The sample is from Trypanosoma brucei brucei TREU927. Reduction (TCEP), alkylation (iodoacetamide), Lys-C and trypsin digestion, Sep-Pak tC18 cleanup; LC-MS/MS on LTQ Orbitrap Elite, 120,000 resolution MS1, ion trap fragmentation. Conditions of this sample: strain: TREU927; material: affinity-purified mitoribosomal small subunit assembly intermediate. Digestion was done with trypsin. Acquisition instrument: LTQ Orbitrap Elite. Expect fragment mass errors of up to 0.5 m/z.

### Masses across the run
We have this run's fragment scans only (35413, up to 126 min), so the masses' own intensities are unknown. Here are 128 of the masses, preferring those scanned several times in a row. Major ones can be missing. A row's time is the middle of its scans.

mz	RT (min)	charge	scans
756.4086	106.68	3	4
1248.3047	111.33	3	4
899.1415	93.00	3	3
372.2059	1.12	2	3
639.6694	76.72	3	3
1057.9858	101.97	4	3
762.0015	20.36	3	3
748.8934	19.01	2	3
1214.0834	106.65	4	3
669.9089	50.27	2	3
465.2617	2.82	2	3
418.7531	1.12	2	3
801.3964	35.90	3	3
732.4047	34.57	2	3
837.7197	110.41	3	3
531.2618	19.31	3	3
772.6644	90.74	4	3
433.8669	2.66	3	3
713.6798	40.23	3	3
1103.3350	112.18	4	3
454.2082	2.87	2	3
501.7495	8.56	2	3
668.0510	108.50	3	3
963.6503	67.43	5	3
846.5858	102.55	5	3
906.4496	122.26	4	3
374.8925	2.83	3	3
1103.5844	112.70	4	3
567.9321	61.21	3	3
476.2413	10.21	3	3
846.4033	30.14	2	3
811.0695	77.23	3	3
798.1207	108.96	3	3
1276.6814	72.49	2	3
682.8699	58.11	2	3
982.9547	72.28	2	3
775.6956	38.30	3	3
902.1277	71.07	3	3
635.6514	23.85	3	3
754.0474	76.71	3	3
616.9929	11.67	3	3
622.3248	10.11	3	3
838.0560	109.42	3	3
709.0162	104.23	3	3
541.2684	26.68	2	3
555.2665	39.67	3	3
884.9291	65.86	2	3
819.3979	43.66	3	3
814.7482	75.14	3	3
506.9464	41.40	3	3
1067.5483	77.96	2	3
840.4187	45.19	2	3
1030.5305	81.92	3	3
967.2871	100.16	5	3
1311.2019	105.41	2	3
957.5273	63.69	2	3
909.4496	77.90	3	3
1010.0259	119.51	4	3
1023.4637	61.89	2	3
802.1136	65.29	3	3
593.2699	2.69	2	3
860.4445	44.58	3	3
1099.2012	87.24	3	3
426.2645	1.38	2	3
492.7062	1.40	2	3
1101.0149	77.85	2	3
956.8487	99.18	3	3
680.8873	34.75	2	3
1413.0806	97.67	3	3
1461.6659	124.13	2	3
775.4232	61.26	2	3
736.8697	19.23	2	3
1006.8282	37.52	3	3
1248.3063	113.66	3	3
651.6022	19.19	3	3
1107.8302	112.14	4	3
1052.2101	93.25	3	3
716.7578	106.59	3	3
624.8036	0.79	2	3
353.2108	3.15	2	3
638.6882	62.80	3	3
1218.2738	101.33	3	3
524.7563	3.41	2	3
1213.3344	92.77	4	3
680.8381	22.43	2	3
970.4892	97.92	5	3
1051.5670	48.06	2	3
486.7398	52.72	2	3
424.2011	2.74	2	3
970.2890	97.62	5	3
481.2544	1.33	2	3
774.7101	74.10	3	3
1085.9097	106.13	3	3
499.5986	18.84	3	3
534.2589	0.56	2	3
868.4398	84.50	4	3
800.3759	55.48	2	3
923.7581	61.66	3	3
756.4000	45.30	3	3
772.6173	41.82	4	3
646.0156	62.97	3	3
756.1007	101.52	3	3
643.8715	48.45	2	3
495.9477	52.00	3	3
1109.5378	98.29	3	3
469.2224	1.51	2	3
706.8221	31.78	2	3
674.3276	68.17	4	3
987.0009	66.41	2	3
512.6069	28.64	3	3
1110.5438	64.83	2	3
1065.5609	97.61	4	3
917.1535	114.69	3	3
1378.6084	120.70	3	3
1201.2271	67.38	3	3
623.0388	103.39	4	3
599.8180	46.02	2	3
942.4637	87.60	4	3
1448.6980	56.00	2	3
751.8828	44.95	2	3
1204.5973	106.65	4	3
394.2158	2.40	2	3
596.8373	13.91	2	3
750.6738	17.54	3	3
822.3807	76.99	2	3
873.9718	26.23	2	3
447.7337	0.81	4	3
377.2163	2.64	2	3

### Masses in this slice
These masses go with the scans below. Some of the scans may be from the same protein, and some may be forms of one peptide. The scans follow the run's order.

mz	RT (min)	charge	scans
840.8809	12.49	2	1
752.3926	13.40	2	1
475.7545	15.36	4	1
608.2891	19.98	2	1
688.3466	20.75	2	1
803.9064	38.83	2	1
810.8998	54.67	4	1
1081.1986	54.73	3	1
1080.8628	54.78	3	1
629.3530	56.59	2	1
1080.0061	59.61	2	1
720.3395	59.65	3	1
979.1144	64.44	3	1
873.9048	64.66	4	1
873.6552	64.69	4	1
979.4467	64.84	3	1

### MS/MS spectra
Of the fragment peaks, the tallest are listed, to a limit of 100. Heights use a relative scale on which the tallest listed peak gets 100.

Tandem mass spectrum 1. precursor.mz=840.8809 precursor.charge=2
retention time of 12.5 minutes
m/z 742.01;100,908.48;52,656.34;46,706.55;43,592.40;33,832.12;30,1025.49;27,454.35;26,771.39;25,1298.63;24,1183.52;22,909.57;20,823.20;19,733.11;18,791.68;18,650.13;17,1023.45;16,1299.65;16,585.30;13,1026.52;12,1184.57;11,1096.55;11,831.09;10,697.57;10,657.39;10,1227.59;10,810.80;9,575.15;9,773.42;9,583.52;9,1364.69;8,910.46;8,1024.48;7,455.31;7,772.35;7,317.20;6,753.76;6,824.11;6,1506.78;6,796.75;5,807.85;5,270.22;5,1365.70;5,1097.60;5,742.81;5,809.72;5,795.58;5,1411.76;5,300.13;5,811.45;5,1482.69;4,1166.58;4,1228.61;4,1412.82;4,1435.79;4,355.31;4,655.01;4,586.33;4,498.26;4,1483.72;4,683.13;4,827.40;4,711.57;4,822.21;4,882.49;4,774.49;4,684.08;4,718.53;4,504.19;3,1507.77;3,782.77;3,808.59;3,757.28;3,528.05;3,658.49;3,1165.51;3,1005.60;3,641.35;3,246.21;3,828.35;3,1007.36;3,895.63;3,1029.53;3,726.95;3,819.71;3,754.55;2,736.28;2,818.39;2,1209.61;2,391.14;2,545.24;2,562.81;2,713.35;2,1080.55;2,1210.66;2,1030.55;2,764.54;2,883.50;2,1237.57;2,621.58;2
Potential peptides: {"VVALDC(cam)DHDAMHAAR": "very strong"}
Source protein: S-adenosyl-methyltransferase mraW-like protein, putative (Tb08.28F14.650, Q57W60)
Peak annotations: y2+ 246.21, b3+ 270.22, y3-NH3+ 300.13, y3+ 317.20, a4+ 355.31, y4+ 454.35, y4+ isotope 455.31, b5+ 498.26, y10-H2O++ 583.52, y5+ 585.30, y5+ isotope 586.33, y10++ 592.40, y11++ 650.13, y6+ 656.34, y6+ isotope 657.39, y12-H2O++ 697.57, y12++ 706.55, y13++ 742.01, y7+ 771.39, y7+ isotope 772.35, b7+ 773.42, b7+ isotope 774.49, y14++ 791.68, p-H2O++ 832.12, a8+ 882.49, y8+ 908.48, y8+ isotope 909.57, b8+ 910.46, y9+ 1023.45, y9+ isotope 1024.48, b9+ 1025.49, b9+ isotope 1026.52, b10+ 1096.55, b10+ isotope 1097.60, y10-H2O+ 1165.51, y10-NH3+ 1166.58, y10+ 1183.52, y10+ isotope 1184.57, b11-H2O+ 1209.61, b11-H2O+ isotope 1210.66, b11+ 1227.59, b11+ isotope 1228.61, y11+ 1298.63, y11+ isotope 1299.65, b12+ 1364.69, b12+ isotope 1365.70, y12+ 1411.76, y12+ isotope 1412.82, b13+ 1435.79, y13+ 1482.69, y13+ isotope 1483.72, b14+ 1506.78, b14+ isotope 1507.77

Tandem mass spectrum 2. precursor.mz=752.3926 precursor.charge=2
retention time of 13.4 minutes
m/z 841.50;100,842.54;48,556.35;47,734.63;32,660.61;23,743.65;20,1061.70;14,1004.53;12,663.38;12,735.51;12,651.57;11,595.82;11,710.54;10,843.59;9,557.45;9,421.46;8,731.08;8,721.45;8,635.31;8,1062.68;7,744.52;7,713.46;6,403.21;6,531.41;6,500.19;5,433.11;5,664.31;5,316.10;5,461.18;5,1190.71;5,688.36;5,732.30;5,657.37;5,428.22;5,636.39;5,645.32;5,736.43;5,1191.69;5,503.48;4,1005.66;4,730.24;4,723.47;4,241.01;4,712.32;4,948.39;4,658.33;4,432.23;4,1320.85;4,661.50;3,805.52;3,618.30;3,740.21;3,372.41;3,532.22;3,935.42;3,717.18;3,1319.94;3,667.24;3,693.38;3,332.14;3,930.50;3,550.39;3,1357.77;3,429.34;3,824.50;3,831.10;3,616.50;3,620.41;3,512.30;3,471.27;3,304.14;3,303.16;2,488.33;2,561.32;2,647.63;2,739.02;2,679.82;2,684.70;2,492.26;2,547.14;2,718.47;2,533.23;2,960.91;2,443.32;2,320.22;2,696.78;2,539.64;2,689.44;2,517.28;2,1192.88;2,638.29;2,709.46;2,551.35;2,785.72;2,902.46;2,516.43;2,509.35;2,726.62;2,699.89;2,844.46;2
Potential peptides: {"AIEEGYPSTPGVRK": "very strong"}
Source protein: S-adenosyl-methyltransferase mraW-like protein, putative (Tb08.28F14.650, Q57W60)
Peak annotations: y2+ 303.16, y8++ 421.46, b4+ 443.32, b5+ 500.19, y5+ 556.35, y5+ isotope 557.45, y11++ 595.82, a6+ 635.31, b6-H2O+ 645.32, y12-H2O++ 651.57, y6+ 657.37, y12++ 660.61, b6+ 663.38, b6+ isotope 664.31, p-H2O++ 743.65, y8-NH3+ 824.50, y8+ 841.50, y8+ isotope 842.54, b9-H2O+ 930.50, b9+ 948.39, y9+ 1004.53, y9+ isotope 1005.66, y10+ 1061.70, y10+ isotope 1062.68, y11+ 1190.71, y11+ isotope 1191.69, b13+ 1357.77

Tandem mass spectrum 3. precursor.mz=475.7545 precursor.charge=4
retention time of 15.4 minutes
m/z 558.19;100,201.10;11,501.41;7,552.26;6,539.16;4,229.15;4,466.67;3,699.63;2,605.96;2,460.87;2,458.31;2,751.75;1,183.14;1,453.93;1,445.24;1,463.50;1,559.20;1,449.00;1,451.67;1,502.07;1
Potential peptides: {"GAFQPTSPGSRKNAPAVSK": "weak"}
Source protein: Leucine-rich repeat protein (LRRP) (TB927.1.4180, Q4GYG0), if the peptide is right
Peak annotations: y11++ 558.19

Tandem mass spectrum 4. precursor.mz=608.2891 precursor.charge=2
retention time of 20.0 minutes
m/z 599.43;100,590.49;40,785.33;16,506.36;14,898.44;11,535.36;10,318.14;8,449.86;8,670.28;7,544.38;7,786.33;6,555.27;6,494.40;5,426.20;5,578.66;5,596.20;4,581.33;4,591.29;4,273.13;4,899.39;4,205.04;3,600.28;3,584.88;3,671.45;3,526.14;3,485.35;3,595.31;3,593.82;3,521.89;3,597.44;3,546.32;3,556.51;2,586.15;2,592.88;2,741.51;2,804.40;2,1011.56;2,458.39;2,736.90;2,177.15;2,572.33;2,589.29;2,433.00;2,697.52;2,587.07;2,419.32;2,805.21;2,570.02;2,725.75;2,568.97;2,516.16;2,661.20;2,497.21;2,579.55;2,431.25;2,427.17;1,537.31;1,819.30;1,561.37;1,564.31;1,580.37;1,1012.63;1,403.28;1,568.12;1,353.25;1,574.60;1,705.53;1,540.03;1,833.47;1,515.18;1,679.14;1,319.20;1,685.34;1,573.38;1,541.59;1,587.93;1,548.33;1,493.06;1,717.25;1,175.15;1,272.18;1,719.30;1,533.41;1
Potential peptides: {"GFLLDDEGGHR": "very strong"}
Source protein: S-adenosyl-methyltransferase mraW-like protein, putative (Tb08.28F14.650, Q57W60)
Peak annotations: b2+ 205.04, b3+ 318.14, y4+ 426.20, y4+ isotope 427.17, y8++ 449.86, y9++ 506.36, b5+ 546.32, y5+ 555.27, p-H2O++ 599.43, y6+ 670.28, y6+ isotope 671.45, y7+ 785.33, y7+ isotope 786.33, y8+ 898.44, y8+ isotope 899.39, y9+ 1011.56, y9+ isotope 1012.63

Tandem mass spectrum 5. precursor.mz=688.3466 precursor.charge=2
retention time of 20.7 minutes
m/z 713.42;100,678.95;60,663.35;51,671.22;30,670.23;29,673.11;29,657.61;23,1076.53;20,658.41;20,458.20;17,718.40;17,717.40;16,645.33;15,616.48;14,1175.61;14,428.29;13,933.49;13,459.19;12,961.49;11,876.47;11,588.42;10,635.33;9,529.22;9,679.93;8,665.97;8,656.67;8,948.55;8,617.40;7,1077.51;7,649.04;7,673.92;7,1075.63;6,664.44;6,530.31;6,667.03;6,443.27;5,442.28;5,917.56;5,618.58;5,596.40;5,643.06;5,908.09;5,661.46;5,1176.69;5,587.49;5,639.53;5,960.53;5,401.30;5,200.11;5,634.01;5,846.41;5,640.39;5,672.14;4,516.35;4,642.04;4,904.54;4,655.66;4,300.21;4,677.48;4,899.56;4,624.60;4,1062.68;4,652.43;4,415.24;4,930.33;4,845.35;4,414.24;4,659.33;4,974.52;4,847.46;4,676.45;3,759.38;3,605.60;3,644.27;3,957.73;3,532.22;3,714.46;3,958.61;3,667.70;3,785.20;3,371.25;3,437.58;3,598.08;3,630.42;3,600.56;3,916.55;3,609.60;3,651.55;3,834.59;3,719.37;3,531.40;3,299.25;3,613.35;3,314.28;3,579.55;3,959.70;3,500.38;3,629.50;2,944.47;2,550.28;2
Against scan 2, the neutral mass is about 128.09 Da lighter. Recurring here: that scan's b4+, b5+, b6+ and b9+. Moved by the same mass: scan 2's y5+ to 428.29 (y4+ here), y6+ to 529.22 (y5+ here), y8+ to 713.42 (y7+ here), y9+ to 876.47 (y8+ here), y10+ to 933.49 (y9+ here).
Potential peptides: {"AIEEGYPSTPGVR": "very strong"}
Source protein: S-adenosyl-methyltransferase mraW-like protein, putative (Tb08.28F14.650, Q57W60)
Peak annotations: a4+ 415.24, y4+ 428.29, b4+ 443.27, b5+ 500.38, y5+ 529.22, y6+ 616.48, y6+ isotope 617.40, a6+ 635.33, b6-H2O+ 645.33, b6+ 663.35, b6+ isotope 664.44, p-H2O++ 678.95, y7+ 713.42, y7+ isotope 714.46, y8+ 876.47, y9+ 933.49, b9+ 948.55

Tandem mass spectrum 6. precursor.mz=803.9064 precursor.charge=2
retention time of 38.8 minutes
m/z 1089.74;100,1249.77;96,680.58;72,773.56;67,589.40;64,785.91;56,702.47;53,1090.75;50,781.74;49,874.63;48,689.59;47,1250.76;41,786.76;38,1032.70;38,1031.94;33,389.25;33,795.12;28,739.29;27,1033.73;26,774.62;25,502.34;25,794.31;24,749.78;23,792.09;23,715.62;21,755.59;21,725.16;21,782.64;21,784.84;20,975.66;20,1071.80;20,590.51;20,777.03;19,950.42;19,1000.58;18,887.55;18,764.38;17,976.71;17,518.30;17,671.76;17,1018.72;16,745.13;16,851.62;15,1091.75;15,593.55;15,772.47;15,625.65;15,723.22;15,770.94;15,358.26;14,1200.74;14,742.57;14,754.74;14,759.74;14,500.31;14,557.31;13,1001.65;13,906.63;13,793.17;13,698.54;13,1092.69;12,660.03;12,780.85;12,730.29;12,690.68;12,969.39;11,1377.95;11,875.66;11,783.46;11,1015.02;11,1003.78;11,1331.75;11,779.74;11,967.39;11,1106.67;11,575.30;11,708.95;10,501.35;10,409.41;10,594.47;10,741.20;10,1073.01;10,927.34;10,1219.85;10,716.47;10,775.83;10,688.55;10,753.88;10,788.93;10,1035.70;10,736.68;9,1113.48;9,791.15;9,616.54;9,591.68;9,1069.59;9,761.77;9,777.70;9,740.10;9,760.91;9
Potential peptides: {"TGAQC(cam)GGTTALSLLEK": "very strong"}
Source protein: Uncharacterized protein (Tb11.47.0009, Q387B2)
Peak annotations: b4+ 358.26, y3+ 389.25, b5-H2O+ 500.31, y4+ 502.34, b5+ 518.30, b6-H2O+ 557.31, b6+ 575.30, y5+ 589.40, y5+ isotope 590.51, y12++ 625.65, y13++ 689.59, y6+ 702.47, y14++ 725.16, y7-H2O+ 755.59, y7+ 773.56, y7+ isotope 774.62, p-H2O++ 795.12, y8+ 874.63, y8+ isotope 875.66, y9+ 975.66, y10+ 1032.70, y10+ isotope 1033.73, y11+ 1089.74, y11+ isotope 1090.75, y12+ 1249.77, y12+ isotope 1250.76, b14+ 1331.75

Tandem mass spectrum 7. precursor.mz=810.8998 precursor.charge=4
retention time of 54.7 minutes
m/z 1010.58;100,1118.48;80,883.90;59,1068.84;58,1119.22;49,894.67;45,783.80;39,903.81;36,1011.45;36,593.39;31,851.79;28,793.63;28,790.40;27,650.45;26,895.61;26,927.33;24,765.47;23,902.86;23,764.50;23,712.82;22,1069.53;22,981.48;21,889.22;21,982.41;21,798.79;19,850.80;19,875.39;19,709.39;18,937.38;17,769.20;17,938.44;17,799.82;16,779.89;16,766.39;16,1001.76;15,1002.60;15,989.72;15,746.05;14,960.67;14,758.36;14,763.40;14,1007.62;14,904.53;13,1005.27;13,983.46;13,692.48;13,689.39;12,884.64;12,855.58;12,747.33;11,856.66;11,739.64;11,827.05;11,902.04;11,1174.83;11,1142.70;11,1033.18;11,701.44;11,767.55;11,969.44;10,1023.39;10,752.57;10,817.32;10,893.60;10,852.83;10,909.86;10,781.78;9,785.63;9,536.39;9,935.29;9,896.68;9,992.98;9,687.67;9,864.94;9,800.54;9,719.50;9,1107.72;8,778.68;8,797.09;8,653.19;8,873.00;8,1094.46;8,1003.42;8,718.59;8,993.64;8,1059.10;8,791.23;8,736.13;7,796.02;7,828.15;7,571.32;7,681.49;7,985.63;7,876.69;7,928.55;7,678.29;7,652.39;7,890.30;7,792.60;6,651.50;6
Potential peptides: {"RLVSYDVLDC(cam)TLGSGYHAGAVLENGGPYTR": "strong"}
Source protein: S-adenosyl-methyltransferase mraW-like protein, putative (Tb08.28F14.650, Q57W60)
Peak annotations: y4+ 536.39, y5+ 593.39, y6+ 650.45, y6+ isotope 651.50, b12++ 718.59, y7+ 764.50, b22+++ 783.80, b25+++ 883.90, y8+ 893.60, y18++ 903.81, y20++ 1010.58, b19++ 1033.18, b20++ 1068.84, b21++ 1118.48, b22++ 1174.83

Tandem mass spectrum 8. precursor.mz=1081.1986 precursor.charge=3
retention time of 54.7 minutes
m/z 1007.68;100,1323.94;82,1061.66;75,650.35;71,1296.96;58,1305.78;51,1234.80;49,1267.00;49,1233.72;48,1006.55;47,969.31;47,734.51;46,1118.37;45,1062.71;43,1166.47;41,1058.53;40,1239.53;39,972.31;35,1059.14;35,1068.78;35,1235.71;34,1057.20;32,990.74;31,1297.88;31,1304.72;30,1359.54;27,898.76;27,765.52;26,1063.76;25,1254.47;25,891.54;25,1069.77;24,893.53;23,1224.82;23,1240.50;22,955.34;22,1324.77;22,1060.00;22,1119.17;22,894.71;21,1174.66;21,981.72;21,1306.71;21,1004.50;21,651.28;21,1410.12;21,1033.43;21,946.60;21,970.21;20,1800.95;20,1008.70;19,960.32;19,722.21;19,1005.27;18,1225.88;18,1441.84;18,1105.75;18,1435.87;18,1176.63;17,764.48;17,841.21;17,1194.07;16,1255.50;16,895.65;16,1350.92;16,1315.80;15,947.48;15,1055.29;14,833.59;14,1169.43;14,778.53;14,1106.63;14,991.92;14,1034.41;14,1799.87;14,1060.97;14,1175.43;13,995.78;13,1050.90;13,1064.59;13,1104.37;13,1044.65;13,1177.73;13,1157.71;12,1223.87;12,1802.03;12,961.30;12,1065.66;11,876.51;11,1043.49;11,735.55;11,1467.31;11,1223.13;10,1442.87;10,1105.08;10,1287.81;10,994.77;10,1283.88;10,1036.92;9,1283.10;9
Potential peptides: {"RLVSYDVLDC(cam)TLGSGYHAGAVLEN(deam)GGPYTR": "weak", "RLVSYDVLDC(cam)TLGSGYHAGAVLENGGPYTR as its M+1 isotope": "weak"}
The extra dalton could be deamidation or an isotope peak.
Source protein: S-adenosyl-methyltransferase mraW-like protein, putative (Tb08.28F14.650, Q57W60)
Peak annotations, taking the likeliest candidate: y6+ 650.35, y6+ isotope 651.28, b6+ 734.51, b6+ isotope 735.55, y7+ 765.52, b7+ 833.59, y8-H2O+ 876.51, b8+ 946.60, b8+ isotope 947.48, b17++ 969.31, b18++ 1004.50, y9+ 1007.68, y9+ isotope 1008.70, b19++ 1033.43, b9-NH3+ 1044.65, b9+ 1061.66, b9+ isotope 1062.71, b20++ 1068.78, b21++ 1118.37, b22++ 1174.66, y12+ 1234.80, y12+ isotope 1235.71, b23++ 1239.53, y13-H2O+ or b24-H2O++ 1287.81, b24++ 1296.96, b11-H2O+ 1304.72, y13+ 1305.78, y13+ isotope 1306.71, b12+ 1435.87, b16+ 1799.87

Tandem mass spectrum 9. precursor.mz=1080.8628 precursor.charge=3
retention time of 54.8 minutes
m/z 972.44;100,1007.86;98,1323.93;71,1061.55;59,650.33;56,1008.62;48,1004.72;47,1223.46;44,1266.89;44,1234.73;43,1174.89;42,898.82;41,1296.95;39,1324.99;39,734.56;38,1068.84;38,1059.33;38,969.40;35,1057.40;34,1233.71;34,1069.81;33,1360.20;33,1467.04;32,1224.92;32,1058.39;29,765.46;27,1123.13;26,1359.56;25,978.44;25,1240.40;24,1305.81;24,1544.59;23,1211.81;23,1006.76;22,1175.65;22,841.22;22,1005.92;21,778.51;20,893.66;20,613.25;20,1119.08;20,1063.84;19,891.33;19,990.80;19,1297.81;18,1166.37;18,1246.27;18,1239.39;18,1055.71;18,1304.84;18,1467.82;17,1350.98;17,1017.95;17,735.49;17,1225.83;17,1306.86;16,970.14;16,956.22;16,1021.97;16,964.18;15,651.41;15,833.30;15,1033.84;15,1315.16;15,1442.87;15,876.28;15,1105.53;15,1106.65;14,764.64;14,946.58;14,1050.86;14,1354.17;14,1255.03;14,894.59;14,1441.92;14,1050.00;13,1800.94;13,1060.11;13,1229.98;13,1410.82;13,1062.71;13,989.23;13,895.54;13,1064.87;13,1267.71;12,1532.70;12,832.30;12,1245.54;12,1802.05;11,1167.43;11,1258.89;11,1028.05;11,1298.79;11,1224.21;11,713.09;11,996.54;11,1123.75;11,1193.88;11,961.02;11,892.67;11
The same neutral mass as scan 7, at another charge and at about the same time. Recurring here: that scan's b20++, b22++ and y6+.
Potential peptides: {"RLVSYDVLDC(cam)TLGSGYHAGAVLENGGPYTR": "strong"}
Source protein: S-adenosyl-methyltransferase mraW-like protein, putative (Tb08.28F14.650, Q57W60)
Peak annotations: y6+ 650.33, y6+ isotope 651.41, b6+ 734.56, b6+ isotope 735.49, b7+ 833.30, b8+ 946.58, b17++ 969.40, b18++ 1004.72, b9+ 1061.55, b9+ isotope 1062.71, b20++ 1068.84, y10+ 1105.53, b22++ 1174.89, y12+ 1233.71, b23++ 1239.39, y13+ 1304.84, y14+ 1441.92, y14+ isotope 1442.87

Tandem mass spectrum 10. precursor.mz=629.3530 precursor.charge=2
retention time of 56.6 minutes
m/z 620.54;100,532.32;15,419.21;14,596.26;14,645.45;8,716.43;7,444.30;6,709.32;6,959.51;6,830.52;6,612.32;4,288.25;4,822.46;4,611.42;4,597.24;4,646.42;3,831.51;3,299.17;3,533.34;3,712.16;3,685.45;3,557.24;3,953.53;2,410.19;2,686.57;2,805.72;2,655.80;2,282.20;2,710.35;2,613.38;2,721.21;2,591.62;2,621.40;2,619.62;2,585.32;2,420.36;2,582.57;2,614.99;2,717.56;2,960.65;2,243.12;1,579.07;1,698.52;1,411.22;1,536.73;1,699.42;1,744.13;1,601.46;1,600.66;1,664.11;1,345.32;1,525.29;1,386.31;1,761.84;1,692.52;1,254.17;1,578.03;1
Potential peptides: {"QGIENALLMLR": "very strong"}
Source protein: S-adenosyl-methyltransferase mraW-like protein, putative (Tb08.28F14.650, Q57W60)
Peak annotations: b3-NH3+ 282.20, y2+ 288.25, b3+ 299.17, b4-H2O+ 410.19, y3+ 419.21, y3+ isotope 420.36, y4+ 532.32, y4+ isotope 533.34, b6-NH3+ 596.26, b6-NH3+ isotope 597.24, p-H2O++ 620.54, y5+ 645.45, y5+ isotope 646.42, b7-NH3+ 709.32, b7-NH3+ isotope 710.35, y6+ 716.43, y6+ isotope 717.56, b8-NH3+ 822.46, y7+ 830.52, y7+ isotope 831.51, b9-NH3+ 953.53, y8+ 959.51, y8+ isotope 960.65

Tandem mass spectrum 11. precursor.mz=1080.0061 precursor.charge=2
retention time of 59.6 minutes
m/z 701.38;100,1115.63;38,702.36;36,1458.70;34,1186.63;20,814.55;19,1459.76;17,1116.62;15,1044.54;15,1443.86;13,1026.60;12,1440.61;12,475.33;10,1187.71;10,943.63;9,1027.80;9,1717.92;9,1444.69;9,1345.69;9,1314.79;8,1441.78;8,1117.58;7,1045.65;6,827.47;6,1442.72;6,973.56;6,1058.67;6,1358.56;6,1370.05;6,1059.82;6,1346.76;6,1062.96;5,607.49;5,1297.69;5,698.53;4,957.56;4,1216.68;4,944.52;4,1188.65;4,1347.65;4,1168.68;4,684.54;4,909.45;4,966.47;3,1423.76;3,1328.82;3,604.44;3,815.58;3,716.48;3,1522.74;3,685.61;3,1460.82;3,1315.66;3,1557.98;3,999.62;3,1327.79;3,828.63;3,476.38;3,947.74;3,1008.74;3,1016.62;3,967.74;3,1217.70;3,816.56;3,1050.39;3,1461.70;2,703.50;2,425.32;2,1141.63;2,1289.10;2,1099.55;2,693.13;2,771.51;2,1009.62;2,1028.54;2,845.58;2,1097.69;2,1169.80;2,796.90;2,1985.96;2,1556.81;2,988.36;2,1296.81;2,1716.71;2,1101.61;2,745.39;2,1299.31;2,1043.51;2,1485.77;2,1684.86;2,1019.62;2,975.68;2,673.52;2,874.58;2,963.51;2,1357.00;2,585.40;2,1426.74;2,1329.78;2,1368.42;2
Potential peptides: {"EVLTC(cam)IEQAGDELPEGGWR": "very strong"}
Source protein: S-adenosyl-methyltransferase mraW-like protein, putative (Tb08.28F14.650, Q57W60)
Peak annotations: b4-H2O+ 425.32, y4+ 475.33, y4+ isotope 476.38, b5-H2O+ 585.40, y5+ 604.44, b6-H2O+ 698.53, y6+ 701.38, y6+ isotope 702.36, b6+ 716.48, y7+ 814.55, y7+ isotope 815.58, b7-H2O+ 827.47, b7-H2O+ isotope 828.63, b7+ 845.58, y16++ 909.45, y8+ 943.63, y8+ isotope 944.52, b8+ 973.56, a9+ 1016.62, b9-H2O+ 1026.60, b9-H2O+ isotope 1027.80, b9+ 1044.54, b9+ isotope 1045.65, y9+ 1058.67, b10+ 1101.61, y10+ 1115.63, y10+ isotope 1116.62, y11-H2O+ 1168.68, y11-H2O+ isotope 1169.80, y11+ 1186.63, y11+ isotope 1187.71, b11+ 1216.68, b11+ isotope 1217.70, y12-NH3+ 1297.69, y12+ 1314.79, y12+ isotope 1315.66, b12-H2O+ 1327.79, b12+ 1345.69, b12+ isotope 1346.76, y13-NH3+ 1426.74, b13-H2O+ 1440.61, y13+ 1443.86, y13+ isotope 1444.69, b13+ 1458.70, b13+ isotope 1459.76, b15+ 1684.86

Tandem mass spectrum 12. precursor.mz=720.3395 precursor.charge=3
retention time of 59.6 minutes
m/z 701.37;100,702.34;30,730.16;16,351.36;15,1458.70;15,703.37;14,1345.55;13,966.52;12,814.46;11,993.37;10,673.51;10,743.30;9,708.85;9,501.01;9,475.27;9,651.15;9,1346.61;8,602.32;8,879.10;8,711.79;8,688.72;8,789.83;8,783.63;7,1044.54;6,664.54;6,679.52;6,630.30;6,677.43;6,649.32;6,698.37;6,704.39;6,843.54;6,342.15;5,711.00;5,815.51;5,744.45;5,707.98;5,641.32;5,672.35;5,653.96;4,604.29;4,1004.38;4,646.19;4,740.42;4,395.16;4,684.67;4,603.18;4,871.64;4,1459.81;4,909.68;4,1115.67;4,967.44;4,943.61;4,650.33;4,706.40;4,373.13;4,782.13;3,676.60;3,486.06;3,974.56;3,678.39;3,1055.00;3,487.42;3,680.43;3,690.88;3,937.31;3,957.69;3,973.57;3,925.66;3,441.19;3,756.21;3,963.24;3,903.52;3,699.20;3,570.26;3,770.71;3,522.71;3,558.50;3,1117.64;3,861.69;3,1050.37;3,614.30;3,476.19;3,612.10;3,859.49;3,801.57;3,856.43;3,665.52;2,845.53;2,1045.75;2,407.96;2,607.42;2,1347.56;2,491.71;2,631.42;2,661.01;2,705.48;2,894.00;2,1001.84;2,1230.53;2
The same neutral mass as scan 11, at another charge and at about the same time. The peaks in common include that scan's b8+, b9+, b12+, b13+, y4+, y5+, y6+ and y7+.
Potential peptides: {"EVLTC(cam)IEQAGDELPEGGWR": "very strong"}
Source protein: S-adenosyl-methyltransferase mraW-like protein, putative (Tb08.28F14.650, Q57W60)
Peak annotations: b3+ 342.15, y6++ 351.36, y4+ 475.27, y4+ isotope 476.19, y5+ 604.29, b12++ 673.51, b6-H2O+ 698.37, b6-H2O+ isotope 699.20, y6+ 701.37, y6+ isotope 702.34, b13++ 730.16, y7+ 814.46, y7+ isotope 815.51, b7+ 845.53, b8+ 973.57, b18++ 993.37, b9+ 1044.54, b12+ 1345.55, b12+ isotope 1346.61, b13+ 1458.70, b13+ isotope 1459.81

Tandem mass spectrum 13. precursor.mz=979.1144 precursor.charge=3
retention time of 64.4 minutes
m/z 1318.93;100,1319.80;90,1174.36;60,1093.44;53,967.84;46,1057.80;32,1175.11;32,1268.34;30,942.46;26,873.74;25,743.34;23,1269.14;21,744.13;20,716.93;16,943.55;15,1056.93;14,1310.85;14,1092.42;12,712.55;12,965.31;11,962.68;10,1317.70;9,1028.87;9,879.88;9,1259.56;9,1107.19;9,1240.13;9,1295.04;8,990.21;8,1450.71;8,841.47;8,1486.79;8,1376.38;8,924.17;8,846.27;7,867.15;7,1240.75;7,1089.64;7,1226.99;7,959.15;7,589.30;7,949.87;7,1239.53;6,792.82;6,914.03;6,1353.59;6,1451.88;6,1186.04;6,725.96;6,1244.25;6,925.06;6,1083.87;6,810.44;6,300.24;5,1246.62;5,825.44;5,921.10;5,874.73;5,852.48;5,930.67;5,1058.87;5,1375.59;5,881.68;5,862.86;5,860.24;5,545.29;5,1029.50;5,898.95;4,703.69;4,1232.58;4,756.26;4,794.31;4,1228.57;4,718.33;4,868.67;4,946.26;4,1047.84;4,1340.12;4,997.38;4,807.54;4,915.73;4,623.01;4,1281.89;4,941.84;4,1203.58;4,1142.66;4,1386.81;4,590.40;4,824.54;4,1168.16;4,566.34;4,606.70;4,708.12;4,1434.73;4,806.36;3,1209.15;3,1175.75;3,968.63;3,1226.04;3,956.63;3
Potential peptides: {"WLTGMYAGQTHGFPANNFTFENFER": "very strong"}
Source protein: S-adenosyl-methyltransferase mraW-like protein, putative (Tb08.28F14.650, Q57W60)
Peak annotations: b2+ 300.24, b5+ 589.30, b13-H2O++ 716.93, b13++ 725.96, y12++ 743.34, y6+ 841.47, y23-H2O+++ or y23-NH3+++ 873.74, y15++ 914.03, y7+ 942.46, y7+ isotope 943.55, y17++ 1028.87, y18++ 1056.93, y8+ 1089.64, y19++ or b10-NH3+ 1092.42, y20++ 1174.36, b21++ 1186.04, y9+ 1203.58, b11-H2O+ 1228.57, y21++ 1239.53, b11+ 1246.62, y22++ 1268.34, y10+ 1317.70, y23++ 1318.93, b13+ 1450.71, b13+ isotope 1451.88

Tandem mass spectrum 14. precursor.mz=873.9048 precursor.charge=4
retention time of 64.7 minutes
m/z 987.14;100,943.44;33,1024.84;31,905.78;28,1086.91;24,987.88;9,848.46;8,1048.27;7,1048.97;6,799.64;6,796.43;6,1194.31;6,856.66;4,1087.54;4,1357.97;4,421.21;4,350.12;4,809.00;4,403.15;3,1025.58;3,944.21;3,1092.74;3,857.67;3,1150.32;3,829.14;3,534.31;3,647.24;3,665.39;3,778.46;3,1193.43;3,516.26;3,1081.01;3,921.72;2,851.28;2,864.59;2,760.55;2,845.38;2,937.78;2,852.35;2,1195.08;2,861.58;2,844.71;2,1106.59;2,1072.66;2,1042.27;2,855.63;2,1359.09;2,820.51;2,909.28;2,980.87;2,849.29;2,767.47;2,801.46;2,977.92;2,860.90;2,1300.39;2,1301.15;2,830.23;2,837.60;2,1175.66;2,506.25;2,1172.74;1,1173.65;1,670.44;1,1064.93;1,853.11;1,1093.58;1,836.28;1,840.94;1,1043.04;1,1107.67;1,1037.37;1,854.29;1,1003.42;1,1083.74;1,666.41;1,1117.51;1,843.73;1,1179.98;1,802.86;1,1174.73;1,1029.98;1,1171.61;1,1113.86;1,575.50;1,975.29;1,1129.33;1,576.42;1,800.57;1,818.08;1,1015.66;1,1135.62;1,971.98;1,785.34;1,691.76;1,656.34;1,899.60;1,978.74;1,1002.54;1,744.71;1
Potential peptides: {"SFDAIMIDGGVSDTQLEDPERGFLLDDEGGHR as its M+1 isotope": "weak", "SFDAIMIDGGVSDTQ(deam)LEDPERGFLLDDEGGHR": "weak"}
The extra dalton could be deamidation or an isotope peak.
Source protein: S-adenosyl-methyltransferase mraW-like protein, putative (Tb08.28F14.650, Q57W60)
Peak annotations, taking the likeliest candidate: b3+ 350.12, b4-H2O+ 403.15, b4+ 421.21, b5-H2O+ 516.26, b5+ 534.31, b6-H2O+ 647.24, b6+ 665.39, b6+ isotope 666.41, b7+ 778.46, y23+++ 848.46, y25+++ 905.78, y16++ 921.72, y26+++ 943.44, y27+++ 987.14, b19-H2O++ or b19-NH3++ 987.88, y28+++ 1024.84, y30+++ 1086.91, y19++ 1092.74, b11+ 1106.59, b11+ isotope 1107.67, y20++ 1150.32

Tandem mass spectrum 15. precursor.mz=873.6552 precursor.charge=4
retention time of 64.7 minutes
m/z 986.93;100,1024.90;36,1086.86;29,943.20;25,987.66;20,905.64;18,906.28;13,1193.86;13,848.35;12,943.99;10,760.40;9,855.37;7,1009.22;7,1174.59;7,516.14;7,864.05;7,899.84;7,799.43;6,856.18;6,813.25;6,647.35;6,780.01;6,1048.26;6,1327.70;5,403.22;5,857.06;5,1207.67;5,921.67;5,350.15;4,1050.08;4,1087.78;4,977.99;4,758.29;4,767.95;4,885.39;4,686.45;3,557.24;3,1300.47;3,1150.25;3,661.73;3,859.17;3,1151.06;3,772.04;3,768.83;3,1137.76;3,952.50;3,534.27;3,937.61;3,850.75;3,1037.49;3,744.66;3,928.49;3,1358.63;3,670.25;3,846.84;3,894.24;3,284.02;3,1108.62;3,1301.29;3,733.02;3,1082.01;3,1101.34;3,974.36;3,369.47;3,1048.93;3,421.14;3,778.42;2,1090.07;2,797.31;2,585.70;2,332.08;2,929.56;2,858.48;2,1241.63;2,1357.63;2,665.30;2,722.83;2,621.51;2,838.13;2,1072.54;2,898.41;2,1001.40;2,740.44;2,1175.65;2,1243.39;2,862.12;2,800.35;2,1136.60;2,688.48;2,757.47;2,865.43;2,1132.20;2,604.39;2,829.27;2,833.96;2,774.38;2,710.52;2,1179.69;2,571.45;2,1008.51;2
Potential peptides: {"SFDAIMIDGGVSDTQLEDPERGFLLDDEGGHR": "very strong"}
Source protein: S-adenosyl-methyltransferase mraW-like protein, putative (Tb08.28F14.650, Q57W60)
Peak annotations: b3+ 350.15, b4+ 421.14, b5+ 534.27, b6+ 665.30, y6+ 670.25, b7-H2O+ 760.40, b7+ 778.42, y23+++ 848.35, y8+ 898.41, y25+++ 905.64, y26+++ 943.20, y27+++ 986.93, b19-H2O++ 987.66, y28+++ 1024.90, y30+++ 1086.86, y21++ 1193.86

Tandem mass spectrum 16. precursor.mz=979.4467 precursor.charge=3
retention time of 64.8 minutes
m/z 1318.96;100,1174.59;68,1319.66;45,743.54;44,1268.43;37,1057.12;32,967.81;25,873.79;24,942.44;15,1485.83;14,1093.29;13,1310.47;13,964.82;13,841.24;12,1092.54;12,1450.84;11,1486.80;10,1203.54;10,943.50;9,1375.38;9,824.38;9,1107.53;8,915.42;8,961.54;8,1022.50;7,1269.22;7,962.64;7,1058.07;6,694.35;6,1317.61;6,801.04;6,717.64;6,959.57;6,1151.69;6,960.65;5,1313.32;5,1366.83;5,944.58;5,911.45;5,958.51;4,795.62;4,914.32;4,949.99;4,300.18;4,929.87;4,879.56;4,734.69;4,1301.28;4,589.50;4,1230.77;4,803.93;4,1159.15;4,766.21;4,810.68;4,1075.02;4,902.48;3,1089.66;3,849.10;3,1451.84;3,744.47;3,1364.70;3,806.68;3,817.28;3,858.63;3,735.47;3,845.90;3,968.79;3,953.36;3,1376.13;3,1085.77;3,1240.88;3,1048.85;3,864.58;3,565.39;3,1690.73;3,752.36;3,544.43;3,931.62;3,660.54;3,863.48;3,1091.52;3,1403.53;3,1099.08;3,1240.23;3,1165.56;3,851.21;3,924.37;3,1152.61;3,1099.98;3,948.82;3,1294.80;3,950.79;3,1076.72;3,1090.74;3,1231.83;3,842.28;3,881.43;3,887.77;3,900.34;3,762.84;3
Potential peptides: unknown

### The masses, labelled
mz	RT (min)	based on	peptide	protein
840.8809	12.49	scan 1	VVALDC(cam)DHDAMHAAR	Tb08.28F14.650
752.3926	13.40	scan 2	AIEEGYPSTPGVRK	Tb08.28F14.650
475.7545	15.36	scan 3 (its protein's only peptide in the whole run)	GAFQPTSPGSRKNAPAVSK (only a guess)	Leucine-rich repeat protein (LRRP) (Q4GYG0), if the peptide is right (rests on one peptide)
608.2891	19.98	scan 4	GFLLDDEGGHR	Tb08.28F14.650
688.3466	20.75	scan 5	AIEEGYPSTPGVR	Tb08.28F14.650
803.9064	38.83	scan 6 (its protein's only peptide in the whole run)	TGAQC(cam)GGTTALSLLEK	Uncharacterized protein (Q387B2) (rests on one peptide)
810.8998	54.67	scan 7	RLVSYDVLDC(cam)TLGSGYHAGAVLENGGPYTR	Tb08.28F14.650
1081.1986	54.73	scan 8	RLVSYDVLDC(cam)TLGSGYHAGAVLEN(deam)GGPYTR (uncertain)	Tb08.28F14.650
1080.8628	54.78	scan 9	RLVSYDVLDC(cam)TLGSGYHAGAVLENGGPYTR	Tb08.28F14.650
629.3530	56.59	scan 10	QGIENALLMLR	Tb08.28F14.650
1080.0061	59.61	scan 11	EVLTC(cam)IEQAGDELPEGGWR	Tb08.28F14.650
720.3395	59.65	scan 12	EVLTC(cam)IEQAGDELPEGGWR	Tb08.28F14.650
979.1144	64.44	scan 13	WLTGMYAGQTHGFPANNFTFENFER	Tb08.28F14.650
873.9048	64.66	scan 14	SFDAIMIDGGVSDTQLEDPERGFLLDDEGGHR as its M+1 isotope (uncertain)	Tb08.28F14.650
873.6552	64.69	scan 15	SFDAIMIDGGVSDTQLEDPERGFLLDDEGGHR	Tb08.28F14.650
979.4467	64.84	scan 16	unassigned	-

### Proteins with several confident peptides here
- Scans 1, 2, 4, 5, 7, 8, 9, 10, 11, 12, 13, 14 and 15: 9 peptides of S-adenosyl-methyltransferase mraW-like protein, putative (Tb08.28F14.650, Q57W60). These scans cover residues 50-63, 124-168, 197-228, 286-304, 335-345 and 428-452 of its 474 residues.